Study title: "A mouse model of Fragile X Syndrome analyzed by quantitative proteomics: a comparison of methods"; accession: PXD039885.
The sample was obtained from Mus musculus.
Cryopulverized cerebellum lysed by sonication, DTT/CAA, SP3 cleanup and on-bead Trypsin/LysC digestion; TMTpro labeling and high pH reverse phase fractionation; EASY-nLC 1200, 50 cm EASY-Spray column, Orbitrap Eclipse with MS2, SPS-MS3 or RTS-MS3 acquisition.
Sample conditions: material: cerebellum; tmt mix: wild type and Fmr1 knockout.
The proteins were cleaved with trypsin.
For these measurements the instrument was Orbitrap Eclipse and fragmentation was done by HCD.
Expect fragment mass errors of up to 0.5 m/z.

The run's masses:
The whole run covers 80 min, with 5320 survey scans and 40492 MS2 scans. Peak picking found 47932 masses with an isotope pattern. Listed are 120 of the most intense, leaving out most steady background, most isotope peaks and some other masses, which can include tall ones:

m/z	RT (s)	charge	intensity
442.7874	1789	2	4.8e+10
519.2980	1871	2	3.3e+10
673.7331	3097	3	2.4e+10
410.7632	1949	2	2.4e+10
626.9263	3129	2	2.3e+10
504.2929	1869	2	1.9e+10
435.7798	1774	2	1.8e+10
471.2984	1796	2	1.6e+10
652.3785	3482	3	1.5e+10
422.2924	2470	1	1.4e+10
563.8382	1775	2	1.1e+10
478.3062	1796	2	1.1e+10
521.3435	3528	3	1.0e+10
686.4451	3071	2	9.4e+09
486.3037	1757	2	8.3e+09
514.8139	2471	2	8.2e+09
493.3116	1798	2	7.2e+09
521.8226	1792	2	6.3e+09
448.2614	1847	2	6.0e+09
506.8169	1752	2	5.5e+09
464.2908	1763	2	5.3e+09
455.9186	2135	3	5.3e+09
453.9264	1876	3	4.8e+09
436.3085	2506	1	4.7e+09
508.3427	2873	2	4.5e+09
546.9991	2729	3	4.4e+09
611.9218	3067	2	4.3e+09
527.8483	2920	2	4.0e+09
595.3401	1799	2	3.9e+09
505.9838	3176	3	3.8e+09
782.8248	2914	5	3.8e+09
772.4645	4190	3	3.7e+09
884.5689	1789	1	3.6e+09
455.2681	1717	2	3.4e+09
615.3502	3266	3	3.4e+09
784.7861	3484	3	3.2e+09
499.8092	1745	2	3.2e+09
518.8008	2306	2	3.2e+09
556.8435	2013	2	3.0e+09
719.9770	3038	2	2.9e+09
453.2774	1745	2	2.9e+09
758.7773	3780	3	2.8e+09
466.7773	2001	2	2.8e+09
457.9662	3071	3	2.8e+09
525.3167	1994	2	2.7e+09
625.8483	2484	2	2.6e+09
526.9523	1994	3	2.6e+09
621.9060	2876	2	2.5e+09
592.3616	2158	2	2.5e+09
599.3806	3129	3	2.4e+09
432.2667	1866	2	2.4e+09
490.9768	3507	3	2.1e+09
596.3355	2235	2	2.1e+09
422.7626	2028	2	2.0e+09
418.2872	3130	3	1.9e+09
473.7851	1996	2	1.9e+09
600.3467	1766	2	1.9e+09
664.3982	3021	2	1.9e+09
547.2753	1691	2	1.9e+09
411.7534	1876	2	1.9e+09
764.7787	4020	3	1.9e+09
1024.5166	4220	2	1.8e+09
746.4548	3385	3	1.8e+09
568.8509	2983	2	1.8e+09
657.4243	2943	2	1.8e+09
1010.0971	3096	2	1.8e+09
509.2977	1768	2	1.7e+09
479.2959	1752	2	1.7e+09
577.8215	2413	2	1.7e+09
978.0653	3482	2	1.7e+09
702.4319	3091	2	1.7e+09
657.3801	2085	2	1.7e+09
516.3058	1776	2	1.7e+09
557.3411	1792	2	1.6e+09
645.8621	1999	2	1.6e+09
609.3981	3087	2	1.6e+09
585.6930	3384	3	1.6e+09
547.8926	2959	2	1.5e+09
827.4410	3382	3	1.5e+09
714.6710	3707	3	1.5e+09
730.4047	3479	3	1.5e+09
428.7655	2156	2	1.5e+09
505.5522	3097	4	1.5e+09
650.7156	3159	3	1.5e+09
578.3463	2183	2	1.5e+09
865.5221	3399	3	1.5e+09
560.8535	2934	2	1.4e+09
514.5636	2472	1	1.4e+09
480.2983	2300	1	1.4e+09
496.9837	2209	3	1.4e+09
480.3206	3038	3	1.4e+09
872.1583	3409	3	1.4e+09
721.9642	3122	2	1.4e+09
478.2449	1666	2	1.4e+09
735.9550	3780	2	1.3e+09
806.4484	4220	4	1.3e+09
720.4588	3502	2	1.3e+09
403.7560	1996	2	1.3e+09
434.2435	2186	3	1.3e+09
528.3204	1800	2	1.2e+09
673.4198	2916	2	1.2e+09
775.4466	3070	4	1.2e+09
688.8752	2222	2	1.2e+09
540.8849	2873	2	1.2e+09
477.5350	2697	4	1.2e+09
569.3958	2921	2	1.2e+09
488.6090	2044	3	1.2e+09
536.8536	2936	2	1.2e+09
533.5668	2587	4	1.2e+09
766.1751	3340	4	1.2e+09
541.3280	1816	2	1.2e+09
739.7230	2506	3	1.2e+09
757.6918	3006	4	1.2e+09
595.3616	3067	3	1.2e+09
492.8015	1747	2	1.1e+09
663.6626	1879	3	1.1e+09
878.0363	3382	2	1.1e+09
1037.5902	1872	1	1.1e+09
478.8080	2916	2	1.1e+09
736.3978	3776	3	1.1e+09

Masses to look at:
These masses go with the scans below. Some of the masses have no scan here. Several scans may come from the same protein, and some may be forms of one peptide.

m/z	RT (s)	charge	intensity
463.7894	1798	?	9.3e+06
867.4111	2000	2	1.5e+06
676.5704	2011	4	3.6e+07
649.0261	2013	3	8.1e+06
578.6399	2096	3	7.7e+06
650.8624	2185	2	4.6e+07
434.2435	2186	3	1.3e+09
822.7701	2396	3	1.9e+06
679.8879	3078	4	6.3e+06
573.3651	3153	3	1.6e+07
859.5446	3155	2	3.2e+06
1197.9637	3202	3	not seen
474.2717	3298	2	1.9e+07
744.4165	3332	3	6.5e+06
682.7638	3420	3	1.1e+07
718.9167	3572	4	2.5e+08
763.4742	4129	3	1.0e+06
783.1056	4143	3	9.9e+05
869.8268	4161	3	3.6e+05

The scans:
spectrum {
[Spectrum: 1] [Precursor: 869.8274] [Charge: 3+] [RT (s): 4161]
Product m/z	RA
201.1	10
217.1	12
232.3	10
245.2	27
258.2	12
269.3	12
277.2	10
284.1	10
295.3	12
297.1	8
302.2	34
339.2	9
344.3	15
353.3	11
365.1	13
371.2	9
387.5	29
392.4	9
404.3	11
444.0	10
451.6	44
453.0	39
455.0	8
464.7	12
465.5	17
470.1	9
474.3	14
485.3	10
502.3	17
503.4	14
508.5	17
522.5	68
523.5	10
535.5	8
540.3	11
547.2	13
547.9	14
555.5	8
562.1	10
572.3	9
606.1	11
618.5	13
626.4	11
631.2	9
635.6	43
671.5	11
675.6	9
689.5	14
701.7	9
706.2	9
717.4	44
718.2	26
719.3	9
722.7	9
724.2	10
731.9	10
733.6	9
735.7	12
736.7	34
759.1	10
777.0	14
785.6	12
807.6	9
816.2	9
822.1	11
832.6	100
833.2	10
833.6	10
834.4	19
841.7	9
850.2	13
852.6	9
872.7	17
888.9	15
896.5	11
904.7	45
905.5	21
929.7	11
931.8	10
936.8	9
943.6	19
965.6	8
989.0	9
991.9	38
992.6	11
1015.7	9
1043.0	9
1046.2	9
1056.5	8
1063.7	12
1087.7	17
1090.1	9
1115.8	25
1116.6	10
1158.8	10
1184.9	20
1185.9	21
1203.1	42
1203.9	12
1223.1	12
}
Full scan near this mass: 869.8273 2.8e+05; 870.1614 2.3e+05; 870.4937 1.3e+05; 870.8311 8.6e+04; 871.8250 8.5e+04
Interpretation: [TMTpro]-LEAVDPWSPFGISPATIAK[TMTpro], 0.99
Assigned peaks:
mz,ion
451.6,y1
522.5,y2
635.6,y3
736.7,y4
807.6,y5
904.7,y6
453.0,y6 2+
991.9,y7
888.9,y14 2+
618.5,b3
717.4,b4
832.6,b5
929.7,b6
1115.8,b7
724.2,b10 2+
852.6,b13 2+
936.8,b15 2+
523.5,y2 13C
905.5,y6 13C

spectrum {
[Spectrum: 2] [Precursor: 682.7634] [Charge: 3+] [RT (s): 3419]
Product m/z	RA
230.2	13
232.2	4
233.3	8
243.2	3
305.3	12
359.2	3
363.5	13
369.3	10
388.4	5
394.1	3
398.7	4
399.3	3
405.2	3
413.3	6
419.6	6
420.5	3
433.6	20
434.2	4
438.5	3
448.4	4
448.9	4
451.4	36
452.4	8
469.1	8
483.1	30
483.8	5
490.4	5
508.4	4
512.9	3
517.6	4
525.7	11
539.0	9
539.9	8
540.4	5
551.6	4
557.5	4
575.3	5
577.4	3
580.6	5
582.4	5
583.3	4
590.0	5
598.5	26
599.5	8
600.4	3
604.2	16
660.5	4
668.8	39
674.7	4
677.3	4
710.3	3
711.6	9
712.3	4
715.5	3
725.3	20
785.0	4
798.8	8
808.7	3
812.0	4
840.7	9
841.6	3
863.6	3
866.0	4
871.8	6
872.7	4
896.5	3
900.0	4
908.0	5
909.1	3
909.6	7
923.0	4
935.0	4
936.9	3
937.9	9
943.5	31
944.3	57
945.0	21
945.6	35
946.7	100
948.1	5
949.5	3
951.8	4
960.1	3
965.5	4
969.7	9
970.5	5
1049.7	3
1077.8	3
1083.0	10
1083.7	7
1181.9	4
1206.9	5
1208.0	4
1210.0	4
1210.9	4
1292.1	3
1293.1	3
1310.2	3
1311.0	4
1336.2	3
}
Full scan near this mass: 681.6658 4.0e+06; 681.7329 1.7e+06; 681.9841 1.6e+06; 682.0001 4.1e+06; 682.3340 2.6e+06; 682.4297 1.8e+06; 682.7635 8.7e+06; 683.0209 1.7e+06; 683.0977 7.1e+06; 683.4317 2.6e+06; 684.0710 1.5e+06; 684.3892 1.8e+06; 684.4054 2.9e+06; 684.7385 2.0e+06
Interpretation: [TMTpro]-K[TMTpro]QVLEELFK[TMTpro], 0.99
Assigned peaks:
mz,ion
451.4,y1
598.5,y2
711.6,y3
840.7,y4
969.7,y5
1083.0,y6
1181.9,y7
369.3,b1 2+
483.1,b3 2+
1077.8,b4
1206.9,b5
604.2,b5 2+
668.8,b6 2+
725.3,b7 2+
798.8,b8 2+
946.7,b3-H2O
433.6,b2 2+ or y1-H2O
452.4,y1 13C
599.5,y2 13C
841.6,y4 13C
970.5,y5 13C
1208.0,b5 13C

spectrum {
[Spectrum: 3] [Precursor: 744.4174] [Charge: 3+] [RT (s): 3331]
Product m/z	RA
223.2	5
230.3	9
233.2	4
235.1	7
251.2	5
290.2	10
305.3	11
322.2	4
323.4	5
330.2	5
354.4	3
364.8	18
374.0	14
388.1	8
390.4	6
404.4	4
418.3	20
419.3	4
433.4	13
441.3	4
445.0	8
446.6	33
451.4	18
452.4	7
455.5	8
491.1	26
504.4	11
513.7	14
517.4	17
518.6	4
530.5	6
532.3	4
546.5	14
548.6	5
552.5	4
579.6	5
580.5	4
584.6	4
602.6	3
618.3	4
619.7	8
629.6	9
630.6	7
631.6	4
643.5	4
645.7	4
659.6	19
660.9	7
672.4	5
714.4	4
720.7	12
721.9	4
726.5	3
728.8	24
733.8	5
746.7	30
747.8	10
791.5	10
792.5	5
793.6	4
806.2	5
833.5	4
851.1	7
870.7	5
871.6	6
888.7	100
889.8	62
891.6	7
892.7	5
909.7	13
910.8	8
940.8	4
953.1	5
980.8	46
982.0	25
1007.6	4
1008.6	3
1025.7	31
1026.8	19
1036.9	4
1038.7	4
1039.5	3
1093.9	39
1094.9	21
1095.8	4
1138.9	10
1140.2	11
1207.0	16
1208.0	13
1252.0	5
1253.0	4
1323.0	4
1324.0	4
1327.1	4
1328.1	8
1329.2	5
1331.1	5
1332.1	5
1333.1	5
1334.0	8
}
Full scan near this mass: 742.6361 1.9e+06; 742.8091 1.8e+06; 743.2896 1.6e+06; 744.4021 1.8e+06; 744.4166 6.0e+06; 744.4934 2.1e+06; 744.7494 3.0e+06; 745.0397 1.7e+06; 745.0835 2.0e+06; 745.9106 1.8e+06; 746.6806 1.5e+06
Interpretation: [TMTpro]-QLLSYALIHPATSLEDR, 0.99
Assigned peaks:
mz,ion
290.2,y2
720.7,y6
791.5,y7
888.7,y8
445.0,y8 2+
1025.7,y9
513.7,y9 2+
1138.9,y10
418.3,y11 3+
1323.0,y12
433.4,b1
546.5,b2
659.6,b3
746.7,b4
909.7,b5
455.5,b5 2+
980.8,b6
491.1,b6 2+
1093.9,b7
1207.0,b8
871.6,y8-NH3
1007.6,y9-H2O
504.4,y9-H2O 2+
747.8,b4 13C
792.5,y7 13C
889.8,y8 13C
910.8,b5 13C
1026.8,y9 13C
1094.9,b7 13C
1208.0,b8 13C
1324.0,y12 13C

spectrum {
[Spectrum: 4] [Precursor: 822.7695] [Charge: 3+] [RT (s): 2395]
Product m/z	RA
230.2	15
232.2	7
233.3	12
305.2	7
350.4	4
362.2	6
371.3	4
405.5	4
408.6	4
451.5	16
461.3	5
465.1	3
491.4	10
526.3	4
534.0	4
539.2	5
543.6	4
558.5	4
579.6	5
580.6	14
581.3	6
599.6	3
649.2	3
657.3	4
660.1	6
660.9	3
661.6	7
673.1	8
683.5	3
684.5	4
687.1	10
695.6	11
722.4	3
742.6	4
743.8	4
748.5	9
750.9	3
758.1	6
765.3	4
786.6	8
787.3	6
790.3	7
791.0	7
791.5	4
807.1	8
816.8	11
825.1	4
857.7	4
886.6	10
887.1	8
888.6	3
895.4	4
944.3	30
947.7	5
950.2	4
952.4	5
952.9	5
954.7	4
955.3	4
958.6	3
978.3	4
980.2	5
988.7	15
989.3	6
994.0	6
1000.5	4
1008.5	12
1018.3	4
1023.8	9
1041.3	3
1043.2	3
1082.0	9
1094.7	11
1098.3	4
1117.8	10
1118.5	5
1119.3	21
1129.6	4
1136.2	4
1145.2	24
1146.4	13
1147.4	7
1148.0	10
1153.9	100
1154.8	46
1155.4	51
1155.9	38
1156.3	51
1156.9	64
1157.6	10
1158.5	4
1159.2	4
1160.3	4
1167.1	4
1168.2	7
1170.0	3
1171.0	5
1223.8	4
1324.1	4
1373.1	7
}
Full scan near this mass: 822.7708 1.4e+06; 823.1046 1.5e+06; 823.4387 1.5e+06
Interpretation: [TMTpro]-GEGISPLREEAAGAEDEK[TMTpro], 0.99
Assigned peaks:
mz,ion
451.5,y1
580.6,y2
695.6,y3
1023.8,y7
1094.7,y8
1223.8,y9
988.7,y16 2+
491.4,b2
661.6,b4
748.5,b5
687.1,b10 2+
758.1,b12 2+
786.6,b13 2+
886.6,b15 2+
944.3,b16 2+
1008.5,b17 2+
816.8,parent-H2O 3+

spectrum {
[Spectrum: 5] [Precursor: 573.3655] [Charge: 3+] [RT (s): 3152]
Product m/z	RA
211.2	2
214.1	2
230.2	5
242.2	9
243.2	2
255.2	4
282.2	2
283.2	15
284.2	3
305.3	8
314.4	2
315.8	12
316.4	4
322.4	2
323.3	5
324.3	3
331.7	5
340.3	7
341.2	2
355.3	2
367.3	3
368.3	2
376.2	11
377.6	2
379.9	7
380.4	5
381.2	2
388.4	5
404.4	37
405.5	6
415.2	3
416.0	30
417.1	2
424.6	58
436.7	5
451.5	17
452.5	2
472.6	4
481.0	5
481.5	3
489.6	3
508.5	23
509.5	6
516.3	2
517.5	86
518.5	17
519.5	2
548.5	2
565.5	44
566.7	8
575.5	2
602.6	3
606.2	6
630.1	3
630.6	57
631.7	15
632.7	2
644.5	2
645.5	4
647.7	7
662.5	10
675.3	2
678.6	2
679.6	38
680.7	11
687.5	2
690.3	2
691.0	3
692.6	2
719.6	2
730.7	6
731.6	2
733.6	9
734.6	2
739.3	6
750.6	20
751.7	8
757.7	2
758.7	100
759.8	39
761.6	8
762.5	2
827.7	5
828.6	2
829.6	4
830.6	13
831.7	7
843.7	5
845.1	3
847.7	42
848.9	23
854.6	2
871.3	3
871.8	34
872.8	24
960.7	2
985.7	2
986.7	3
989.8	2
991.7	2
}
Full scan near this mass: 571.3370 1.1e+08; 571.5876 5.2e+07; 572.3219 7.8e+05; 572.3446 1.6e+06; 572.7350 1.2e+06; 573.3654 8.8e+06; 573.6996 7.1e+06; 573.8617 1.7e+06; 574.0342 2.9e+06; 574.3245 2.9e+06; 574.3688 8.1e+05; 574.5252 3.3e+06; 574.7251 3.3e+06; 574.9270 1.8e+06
Interpretation: [TMTpro]-VIIQLPANGGK[TMTpro], 0.99
Assigned peaks:
mz,ion
451.5,y1
508.5,y2
565.5,y3
679.6,y4
750.6,y5
847.7,y6
424.6,y6 2+
960.7,y7
481.0,y7 2+
404.4,b1
517.5,b2
630.6,b3
758.7,b4
871.8,b5
662.5,y4-NH3
830.6,y6-NH3
489.6,a2
602.6,a3
405.5,b1 13C
452.5,y1 13C
509.5,y2 13C
518.5,b2 13C
566.7,y3 13C
631.7,b3 13C
680.7,y4 13C
751.7,y5 13C
759.8,b4 13C
831.7,y6-NH3 13C
848.9,y6 13C
872.8,b5 13C

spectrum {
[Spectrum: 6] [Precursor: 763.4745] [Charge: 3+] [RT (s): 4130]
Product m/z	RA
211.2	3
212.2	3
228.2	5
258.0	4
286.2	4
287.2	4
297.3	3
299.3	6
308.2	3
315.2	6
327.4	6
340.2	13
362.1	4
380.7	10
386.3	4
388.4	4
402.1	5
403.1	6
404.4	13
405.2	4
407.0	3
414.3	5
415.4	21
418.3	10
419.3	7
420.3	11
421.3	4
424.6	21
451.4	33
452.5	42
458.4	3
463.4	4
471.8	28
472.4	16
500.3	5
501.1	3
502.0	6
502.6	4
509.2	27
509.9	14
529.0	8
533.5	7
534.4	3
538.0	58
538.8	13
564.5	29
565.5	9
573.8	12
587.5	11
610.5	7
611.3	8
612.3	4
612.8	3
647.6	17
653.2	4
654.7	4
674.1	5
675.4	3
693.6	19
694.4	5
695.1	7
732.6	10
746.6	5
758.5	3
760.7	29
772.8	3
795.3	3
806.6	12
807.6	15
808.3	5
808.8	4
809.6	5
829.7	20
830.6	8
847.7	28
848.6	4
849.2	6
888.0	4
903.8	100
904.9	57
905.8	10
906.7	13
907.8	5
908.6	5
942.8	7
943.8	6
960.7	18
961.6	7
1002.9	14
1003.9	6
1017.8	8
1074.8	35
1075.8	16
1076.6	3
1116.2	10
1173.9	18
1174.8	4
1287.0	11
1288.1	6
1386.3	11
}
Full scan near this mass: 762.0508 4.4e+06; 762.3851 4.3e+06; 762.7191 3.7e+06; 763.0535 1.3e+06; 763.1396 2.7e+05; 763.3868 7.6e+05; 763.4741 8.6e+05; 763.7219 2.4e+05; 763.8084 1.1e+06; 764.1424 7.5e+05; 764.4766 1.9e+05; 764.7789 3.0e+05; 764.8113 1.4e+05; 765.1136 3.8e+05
Interpretation: [TMTpro]-VENISIGGVLVPLELK[TMTpro], 0.99
Assigned peaks:
mz,ion
451.4,y1
564.5,y2
693.6,y3
806.6,y4
903.8,y5
452.5,y5 2+
1002.9,y6
502.0,y6 2+
404.4,b1
533.5,b2
647.6,b3
760.7,b4
847.7,b5
424.6,b5 2+
960.7,b6
1017.8,b7
1074.8,b8
538.0,b8 2+
1173.9,b9
587.5,b9 2+
1287.0,b10
829.7,b5-H2O
942.8,b6-H2O
565.5,y2 13C
694.4,y3 13C
848.6,b5 13C
904.9,y5 13C
961.6,b6 13C
1003.9,y6 13C
1075.8,b8 13C
1174.8,b9 13C
1288.1,b10 13C

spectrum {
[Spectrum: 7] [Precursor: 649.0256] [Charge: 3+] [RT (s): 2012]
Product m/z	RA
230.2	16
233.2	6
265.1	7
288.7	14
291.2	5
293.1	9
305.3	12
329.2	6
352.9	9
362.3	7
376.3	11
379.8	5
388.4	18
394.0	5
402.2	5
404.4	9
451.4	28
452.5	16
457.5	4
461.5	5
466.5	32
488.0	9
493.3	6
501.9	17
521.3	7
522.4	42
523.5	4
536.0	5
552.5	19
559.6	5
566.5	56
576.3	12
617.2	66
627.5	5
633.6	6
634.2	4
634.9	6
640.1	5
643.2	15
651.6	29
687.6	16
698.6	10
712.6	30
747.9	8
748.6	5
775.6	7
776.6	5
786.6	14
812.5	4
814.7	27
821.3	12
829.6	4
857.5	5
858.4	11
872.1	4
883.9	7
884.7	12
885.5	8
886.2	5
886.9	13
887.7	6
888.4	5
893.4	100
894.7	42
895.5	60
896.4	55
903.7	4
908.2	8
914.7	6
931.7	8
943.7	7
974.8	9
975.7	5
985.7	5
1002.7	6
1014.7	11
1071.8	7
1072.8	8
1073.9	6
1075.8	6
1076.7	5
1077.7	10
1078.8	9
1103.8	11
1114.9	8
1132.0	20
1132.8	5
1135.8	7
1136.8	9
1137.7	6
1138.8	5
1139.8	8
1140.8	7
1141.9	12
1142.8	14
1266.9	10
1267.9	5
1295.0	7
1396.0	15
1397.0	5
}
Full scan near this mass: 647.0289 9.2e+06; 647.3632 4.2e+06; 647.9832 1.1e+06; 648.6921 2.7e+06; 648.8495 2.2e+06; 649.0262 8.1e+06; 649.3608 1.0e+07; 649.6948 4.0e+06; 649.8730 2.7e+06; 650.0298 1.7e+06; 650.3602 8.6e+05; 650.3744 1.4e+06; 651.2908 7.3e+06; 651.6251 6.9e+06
Interpretation: [TMTpro]-RDQVQAEYEAK[TMTpro], 0.99
Assigned peaks:
mz,ion
451.4,y1
522.4,y2
651.6,y3
814.7,y4
943.7,y5
1014.7,y6
1142.8,y7
461.5,b1
576.3,b2
288.7,b2 2+
352.9,b3 2+
931.7,b5
466.5,b5 2+
1002.7,b6
501.9,b6 2+
1132.0,b7
566.5,b7 2+
1295.0,b8
712.6,b9 2+
747.9,b10 2+
633.6,y3-H2O
559.6,b2-NH3
687.6,b3-NH3
786.6,b4-NH3
643.2,parent-H2O 3+
523.5,y2 13C
1132.8,b7 13C

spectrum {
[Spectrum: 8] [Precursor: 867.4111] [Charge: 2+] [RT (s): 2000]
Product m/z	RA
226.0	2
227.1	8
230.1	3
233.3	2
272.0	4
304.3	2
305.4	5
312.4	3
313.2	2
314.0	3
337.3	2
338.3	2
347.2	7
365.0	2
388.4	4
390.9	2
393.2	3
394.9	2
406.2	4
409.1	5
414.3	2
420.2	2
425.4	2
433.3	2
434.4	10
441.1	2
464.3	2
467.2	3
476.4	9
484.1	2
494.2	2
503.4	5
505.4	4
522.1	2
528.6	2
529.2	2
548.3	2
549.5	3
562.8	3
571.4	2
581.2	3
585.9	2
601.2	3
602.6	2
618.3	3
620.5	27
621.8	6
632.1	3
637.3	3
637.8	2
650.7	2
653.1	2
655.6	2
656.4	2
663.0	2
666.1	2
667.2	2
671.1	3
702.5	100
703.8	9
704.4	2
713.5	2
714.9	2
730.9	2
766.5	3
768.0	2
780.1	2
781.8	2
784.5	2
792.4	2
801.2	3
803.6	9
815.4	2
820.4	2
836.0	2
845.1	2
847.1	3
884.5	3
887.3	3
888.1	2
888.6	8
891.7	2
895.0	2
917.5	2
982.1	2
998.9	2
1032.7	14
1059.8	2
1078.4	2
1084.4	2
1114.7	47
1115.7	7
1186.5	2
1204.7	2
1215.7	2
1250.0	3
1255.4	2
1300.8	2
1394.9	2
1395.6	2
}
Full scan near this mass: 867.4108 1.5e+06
Interpretation: [TMTpro]-EADPEADPEEATR, 0.99
Assigned peaks:
mz,ion
347.2,y3
476.4,y4
702.5,y6
888.6,y8
1114.7,y10
434.4,b1
505.4,b2
620.5,b3
1032.7,b7
1115.7,y10 13C

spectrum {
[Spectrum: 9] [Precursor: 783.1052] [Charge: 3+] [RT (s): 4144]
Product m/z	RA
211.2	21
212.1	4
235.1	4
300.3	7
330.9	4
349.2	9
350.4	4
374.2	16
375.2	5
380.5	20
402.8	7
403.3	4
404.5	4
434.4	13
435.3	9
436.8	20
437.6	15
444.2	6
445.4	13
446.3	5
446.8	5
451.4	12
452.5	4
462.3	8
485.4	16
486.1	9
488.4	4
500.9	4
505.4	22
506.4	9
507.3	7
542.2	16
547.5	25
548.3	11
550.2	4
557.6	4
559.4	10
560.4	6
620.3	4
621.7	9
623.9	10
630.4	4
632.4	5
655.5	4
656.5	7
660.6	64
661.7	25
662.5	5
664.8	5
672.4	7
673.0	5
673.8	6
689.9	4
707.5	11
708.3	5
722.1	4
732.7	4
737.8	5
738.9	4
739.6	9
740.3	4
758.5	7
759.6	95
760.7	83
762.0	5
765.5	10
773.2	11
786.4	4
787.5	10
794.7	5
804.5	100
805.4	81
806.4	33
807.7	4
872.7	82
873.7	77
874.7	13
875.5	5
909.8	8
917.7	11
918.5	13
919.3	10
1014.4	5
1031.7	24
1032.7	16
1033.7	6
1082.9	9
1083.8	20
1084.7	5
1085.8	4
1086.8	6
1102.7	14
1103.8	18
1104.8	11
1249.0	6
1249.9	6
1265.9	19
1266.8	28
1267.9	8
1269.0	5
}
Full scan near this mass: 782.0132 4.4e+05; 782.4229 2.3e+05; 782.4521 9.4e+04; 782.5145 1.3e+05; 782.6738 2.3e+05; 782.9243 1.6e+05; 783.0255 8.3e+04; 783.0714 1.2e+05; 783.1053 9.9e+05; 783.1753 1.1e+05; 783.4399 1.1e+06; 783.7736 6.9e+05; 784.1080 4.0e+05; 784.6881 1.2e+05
Interpretation: [TMTpro]-ELLVLPIYANLPSDMQAR, 0.99
Assigned peaks:
mz,ion
374.2,y3
505.4,y4
707.5,y6
804.5,y7
402.8,y7 2+
917.7,y8
1031.7,y9
1102.7,y10
689.9,y12 2+
434.4,b1
547.5,b2
660.6,b3
759.6,b4
380.5,b4 2+
872.7,b5
1082.9,b7
787.5,y7-NH3
375.2,y3 13C
506.4,y4 13C
548.3,b2 13C
661.7,b3 13C
708.3,y6 13C
1032.7,y9 13C

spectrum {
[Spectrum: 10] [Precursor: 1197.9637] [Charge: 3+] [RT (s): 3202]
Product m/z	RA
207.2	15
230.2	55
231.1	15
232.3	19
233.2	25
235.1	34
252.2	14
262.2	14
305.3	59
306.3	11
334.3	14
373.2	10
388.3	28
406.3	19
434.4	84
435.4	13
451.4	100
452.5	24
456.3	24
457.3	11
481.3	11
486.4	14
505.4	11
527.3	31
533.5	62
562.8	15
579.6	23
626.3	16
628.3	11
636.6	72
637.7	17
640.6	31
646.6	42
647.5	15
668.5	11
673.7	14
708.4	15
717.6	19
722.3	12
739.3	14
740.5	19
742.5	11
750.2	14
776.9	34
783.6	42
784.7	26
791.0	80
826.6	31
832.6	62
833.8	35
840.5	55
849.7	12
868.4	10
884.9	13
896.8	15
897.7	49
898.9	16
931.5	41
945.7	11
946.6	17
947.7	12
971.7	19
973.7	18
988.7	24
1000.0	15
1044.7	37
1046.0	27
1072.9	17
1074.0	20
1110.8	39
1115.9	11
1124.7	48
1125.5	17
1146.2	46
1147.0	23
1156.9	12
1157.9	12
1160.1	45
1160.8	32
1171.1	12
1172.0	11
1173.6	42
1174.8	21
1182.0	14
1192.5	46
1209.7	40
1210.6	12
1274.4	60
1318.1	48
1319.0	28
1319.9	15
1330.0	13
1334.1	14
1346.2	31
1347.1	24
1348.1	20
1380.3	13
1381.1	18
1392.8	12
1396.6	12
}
Interpretation: [TMTpro]-EVLADRPLFPHVLCHNCAVEFNFGQK[TMTpro], 0.99
Assigned peaks:
mz,ion
451.4,y1
579.6,y2
636.6,y3
783.6,y4
897.7,y5
1044.7,y6
1173.6,y7
849.7,y12 2+
1381.1,y21 2+
434.4,b1
533.5,b2
646.6,b3
717.6,b4
832.6,b5
988.7,b6
673.7,b9 2+
722.3,b10 2+
896.8,b13 2+
1074.0,b16 2+
1160.8,b18 2+
971.7,b6-NH3
406.3,a1
505.4,a2
1192.5,parent-H2O 3+
435.4,b1 13C
452.5,y1 13C
637.7,y3 13C
647.5,b3 13C
784.7,y4 13C
898.9,y5 13C
1174.8,y7 13C

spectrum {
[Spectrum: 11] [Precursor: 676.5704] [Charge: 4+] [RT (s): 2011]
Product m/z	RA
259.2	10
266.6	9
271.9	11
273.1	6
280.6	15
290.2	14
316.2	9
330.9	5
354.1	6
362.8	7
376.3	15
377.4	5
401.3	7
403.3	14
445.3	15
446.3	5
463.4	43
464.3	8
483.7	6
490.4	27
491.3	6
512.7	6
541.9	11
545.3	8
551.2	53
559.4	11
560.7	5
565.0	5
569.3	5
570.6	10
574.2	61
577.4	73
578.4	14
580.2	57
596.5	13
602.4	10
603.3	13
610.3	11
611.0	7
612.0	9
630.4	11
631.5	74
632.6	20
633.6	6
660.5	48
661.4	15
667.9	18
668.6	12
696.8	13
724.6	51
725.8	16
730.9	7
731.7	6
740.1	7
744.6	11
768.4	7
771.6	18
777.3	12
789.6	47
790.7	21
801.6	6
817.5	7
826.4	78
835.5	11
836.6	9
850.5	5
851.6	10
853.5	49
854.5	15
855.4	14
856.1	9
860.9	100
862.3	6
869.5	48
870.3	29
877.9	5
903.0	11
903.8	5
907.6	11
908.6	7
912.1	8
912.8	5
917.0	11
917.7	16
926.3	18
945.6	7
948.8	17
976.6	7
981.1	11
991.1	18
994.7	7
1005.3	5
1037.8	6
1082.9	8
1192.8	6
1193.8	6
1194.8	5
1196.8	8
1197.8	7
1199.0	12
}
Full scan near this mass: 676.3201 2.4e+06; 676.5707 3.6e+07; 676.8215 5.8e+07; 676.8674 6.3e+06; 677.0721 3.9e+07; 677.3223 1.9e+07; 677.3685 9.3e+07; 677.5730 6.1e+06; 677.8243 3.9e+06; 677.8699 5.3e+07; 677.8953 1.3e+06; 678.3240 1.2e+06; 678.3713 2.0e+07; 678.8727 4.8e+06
Interpretation: [TMTpro]-ASPALGSGHHDGSGDSLEM[Oxidation]SSLDR, 0.99
Assigned peaks:
mz,ion
290.2,y2
403.3,y3
490.4,y4
577.4,y5
724.6,y6
362.8,y6 2+
853.5,y7
376.3,b1
463.4,b2
631.5,b4
744.6,b5
801.6,b6
945.6,b8
1082.9,b9
541.9,b9 2+
667.9,b11 2+
696.8,b12 2+
740.1,b13 2+
826.4,b15 2+
551.2,b15 3+
869.5,b16 2+
580.2,b16 3+
926.3,b17 2+
559.4,y5-H2O
835.5,y7-H2O
917.0,b17-H2O 2+
377.4,b1 13C
464.3,b2 13C
491.3,y4 13C
578.4,y5 13C
632.6,b4 13C
854.5,y7 13C

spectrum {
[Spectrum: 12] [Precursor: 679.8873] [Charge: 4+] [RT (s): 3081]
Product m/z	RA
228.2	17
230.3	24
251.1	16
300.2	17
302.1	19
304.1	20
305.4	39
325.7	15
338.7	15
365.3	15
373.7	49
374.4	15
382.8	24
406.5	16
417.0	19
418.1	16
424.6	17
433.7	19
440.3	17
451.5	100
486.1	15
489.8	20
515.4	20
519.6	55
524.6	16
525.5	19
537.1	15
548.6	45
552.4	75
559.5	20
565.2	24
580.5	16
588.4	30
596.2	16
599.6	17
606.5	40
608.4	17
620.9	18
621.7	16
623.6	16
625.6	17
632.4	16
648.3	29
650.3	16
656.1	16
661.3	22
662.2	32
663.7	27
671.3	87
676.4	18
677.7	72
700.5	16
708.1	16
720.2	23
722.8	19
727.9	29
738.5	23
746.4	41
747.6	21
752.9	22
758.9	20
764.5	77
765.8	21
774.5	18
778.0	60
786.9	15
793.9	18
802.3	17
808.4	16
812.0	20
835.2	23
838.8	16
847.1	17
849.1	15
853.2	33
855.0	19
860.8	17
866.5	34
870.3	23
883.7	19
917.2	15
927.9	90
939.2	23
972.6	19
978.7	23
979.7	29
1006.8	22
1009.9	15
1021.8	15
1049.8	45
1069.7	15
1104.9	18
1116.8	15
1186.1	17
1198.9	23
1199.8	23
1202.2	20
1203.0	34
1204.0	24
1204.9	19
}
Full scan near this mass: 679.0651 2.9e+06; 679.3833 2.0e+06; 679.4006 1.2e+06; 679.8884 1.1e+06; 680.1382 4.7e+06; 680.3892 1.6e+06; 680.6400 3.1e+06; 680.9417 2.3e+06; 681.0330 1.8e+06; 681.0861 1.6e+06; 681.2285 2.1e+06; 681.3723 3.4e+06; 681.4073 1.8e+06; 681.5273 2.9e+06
Interpretation: [TMTpro]-TLSASVDAITIHSHLWQTK[TMTpro], 0.99
Assigned peaks:
mz,ion
451.5,y1
552.4,y2
866.5,y4
979.7,y5
1116.8,y6
671.3,y8 2+
778.0,y10 2+
870.3,y12 2+
927.9,y13 2+
406.5,b1
519.6,b2
606.5,b3
677.7,b4
764.5,b5
978.7,b7
1049.8,b8
632.4,b10 2+
588.4,b3-H2O

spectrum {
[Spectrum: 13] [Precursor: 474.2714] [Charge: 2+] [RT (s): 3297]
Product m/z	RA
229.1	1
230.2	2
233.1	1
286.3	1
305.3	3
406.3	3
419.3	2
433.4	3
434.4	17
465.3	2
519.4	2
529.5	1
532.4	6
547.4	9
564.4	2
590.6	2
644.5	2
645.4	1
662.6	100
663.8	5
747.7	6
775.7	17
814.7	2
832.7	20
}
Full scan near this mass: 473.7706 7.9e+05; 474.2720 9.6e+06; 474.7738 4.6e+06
Interpretation: unassigned

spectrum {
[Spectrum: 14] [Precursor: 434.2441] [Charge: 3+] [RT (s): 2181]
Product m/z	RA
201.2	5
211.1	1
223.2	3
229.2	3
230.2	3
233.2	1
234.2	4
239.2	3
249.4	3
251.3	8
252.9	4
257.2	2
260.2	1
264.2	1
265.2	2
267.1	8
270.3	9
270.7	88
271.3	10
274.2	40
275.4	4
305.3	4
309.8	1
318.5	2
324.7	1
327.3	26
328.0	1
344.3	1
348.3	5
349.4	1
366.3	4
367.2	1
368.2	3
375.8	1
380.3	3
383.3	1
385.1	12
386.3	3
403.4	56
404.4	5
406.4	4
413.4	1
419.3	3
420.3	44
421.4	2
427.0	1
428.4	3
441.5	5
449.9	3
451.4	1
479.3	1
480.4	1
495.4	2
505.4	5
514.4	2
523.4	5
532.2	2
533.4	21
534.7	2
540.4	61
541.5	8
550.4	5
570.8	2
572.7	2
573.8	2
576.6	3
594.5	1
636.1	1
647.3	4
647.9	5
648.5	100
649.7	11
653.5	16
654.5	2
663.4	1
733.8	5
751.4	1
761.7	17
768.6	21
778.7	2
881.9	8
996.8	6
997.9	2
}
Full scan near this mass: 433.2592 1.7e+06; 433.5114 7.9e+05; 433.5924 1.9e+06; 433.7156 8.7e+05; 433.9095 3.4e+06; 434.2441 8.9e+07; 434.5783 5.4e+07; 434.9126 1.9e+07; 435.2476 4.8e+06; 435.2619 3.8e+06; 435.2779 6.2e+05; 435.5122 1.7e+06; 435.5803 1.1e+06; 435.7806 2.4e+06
Interpretation: [TMTpro]-DIDIHEVR, 0.99
Assigned peaks:
mz,ion
274.2,y2
403.4,y3
540.4,y4
270.7,y4 2+
653.5,y5
327.3,y5 2+
768.6,y6
385.1,y6 2+
420.3,b1
533.4,b2
648.5,b3
761.7,b4
449.9,b5 2+
386.3,y3-NH3
404.4,y3 13C
421.4,b1 13C
541.5,y4 13C
649.7,b3 13C
654.5,y5 13C

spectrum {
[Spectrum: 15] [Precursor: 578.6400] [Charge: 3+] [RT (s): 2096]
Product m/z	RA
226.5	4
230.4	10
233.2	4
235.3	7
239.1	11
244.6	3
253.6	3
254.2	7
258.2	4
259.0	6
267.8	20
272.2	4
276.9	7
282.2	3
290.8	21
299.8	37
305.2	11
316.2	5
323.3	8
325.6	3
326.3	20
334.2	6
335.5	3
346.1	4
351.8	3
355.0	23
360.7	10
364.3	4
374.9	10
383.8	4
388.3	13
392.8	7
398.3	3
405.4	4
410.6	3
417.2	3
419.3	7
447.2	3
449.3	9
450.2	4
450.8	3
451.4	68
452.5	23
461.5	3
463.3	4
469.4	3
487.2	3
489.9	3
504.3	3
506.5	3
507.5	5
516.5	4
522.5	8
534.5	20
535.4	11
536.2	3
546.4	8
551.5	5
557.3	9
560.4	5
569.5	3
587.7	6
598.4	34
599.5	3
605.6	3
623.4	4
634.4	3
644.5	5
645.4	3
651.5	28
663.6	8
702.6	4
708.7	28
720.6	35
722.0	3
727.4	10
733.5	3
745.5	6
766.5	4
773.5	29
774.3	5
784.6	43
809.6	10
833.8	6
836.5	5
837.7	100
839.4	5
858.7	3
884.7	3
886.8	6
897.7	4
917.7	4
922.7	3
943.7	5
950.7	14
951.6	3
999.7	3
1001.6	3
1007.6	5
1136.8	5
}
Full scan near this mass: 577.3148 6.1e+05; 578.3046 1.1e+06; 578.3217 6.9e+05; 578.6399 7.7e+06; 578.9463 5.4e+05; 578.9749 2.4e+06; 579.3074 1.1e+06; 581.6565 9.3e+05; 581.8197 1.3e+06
Interpretation: [TMTpro]-M[Oxidation]QAGEIGEM[Oxidation]K[TMTpro], 0.99
Assigned peaks:
mz,ion
451.4,y1
598.4,y2
299.8,y2 2+
727.4,y3
784.6,y4
897.7,y5
449.3,y5 2+
651.5,b3
326.3,b3 2+
708.7,b4
355.0,b4 2+
837.7,b5
950.7,b6
1007.6,b7
599.5,y2 13C
951.6,b6 13C

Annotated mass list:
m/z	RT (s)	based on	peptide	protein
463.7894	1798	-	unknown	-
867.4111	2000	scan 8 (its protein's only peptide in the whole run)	[TMTpro]-EADPEADPEEATR	Aatf (rests on one peptide)
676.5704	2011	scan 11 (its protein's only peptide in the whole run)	[TMTpro]-ASPALGSGHHDGSGDSLEM[Oxidation]SSLDR	Tomm70 (rests on one peptide)
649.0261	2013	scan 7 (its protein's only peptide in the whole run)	[TMTpro]-RDQVQAEYEAK[TMTpro]	Snx30 (rests on one peptide)
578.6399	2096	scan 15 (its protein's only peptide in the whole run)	[TMTpro]-M[Oxidation]QAGEIGEM[Oxidation]K[TMTpro]	Ybx3 (rests on one peptide)
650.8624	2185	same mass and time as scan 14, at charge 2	[TMTpro]-DIDIHEVR	Hnrnpu
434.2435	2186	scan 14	[TMTpro]-DIDIHEVR	Hnrnpu
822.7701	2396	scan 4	[TMTpro]-GEGISPLREEAAGAEDEK[TMTpro]	Camsap2
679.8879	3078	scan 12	[TMTpro]-TLSASVDAITIHSHLWQTK[TMTpro]	Camsap2
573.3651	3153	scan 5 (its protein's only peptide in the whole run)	[TMTpro]-VIIQLPANGGK[TMTpro]	Thsd7a (rests on one peptide)
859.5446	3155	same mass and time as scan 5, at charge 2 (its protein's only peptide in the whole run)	[TMTpro]-VIIQLPANGGK[TMTpro]	Thsd7a (rests on one peptide)
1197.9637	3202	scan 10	[TMTpro]-EVLADRPLFPHVLCHNCAVEFNFGQK[TMTpro]	Hnrnpu
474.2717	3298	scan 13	unknown	-
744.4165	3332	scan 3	[TMTpro]-QLLSYALIHPATSLEDR	Samd4a
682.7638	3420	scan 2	[TMTpro]-K[TMTpro]QVLEELFK[TMTpro]	Wdfy3
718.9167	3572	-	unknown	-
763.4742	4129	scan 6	[TMTpro]-VENISIGGVLVPLELK[TMTpro]	Cnrip1
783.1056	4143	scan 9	[TMTpro]-ELLVLPIYANLPSDMQAR	Dhx16
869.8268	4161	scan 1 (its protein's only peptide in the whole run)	[TMTpro]-LEAVDPWSPFGISPATIAK[TMTpro]	Sfmbt1 (rests on one peptide)

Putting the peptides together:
- Scans 4 and 12: 2 peptides of Calmodulin-regulated spectrin-associated protein 2 (Camsap2, Q8C1B1). These scans cover residues 780-797 and 1430-1448 of its 1461 residues.
- Scans 10 and 14: 2 peptides of Heterogeneous nuclear ribonucleoprotein U (Hnrnpu, Q8VEK3). These scans cover residues 329-336 and 413-438 of its 800 residues.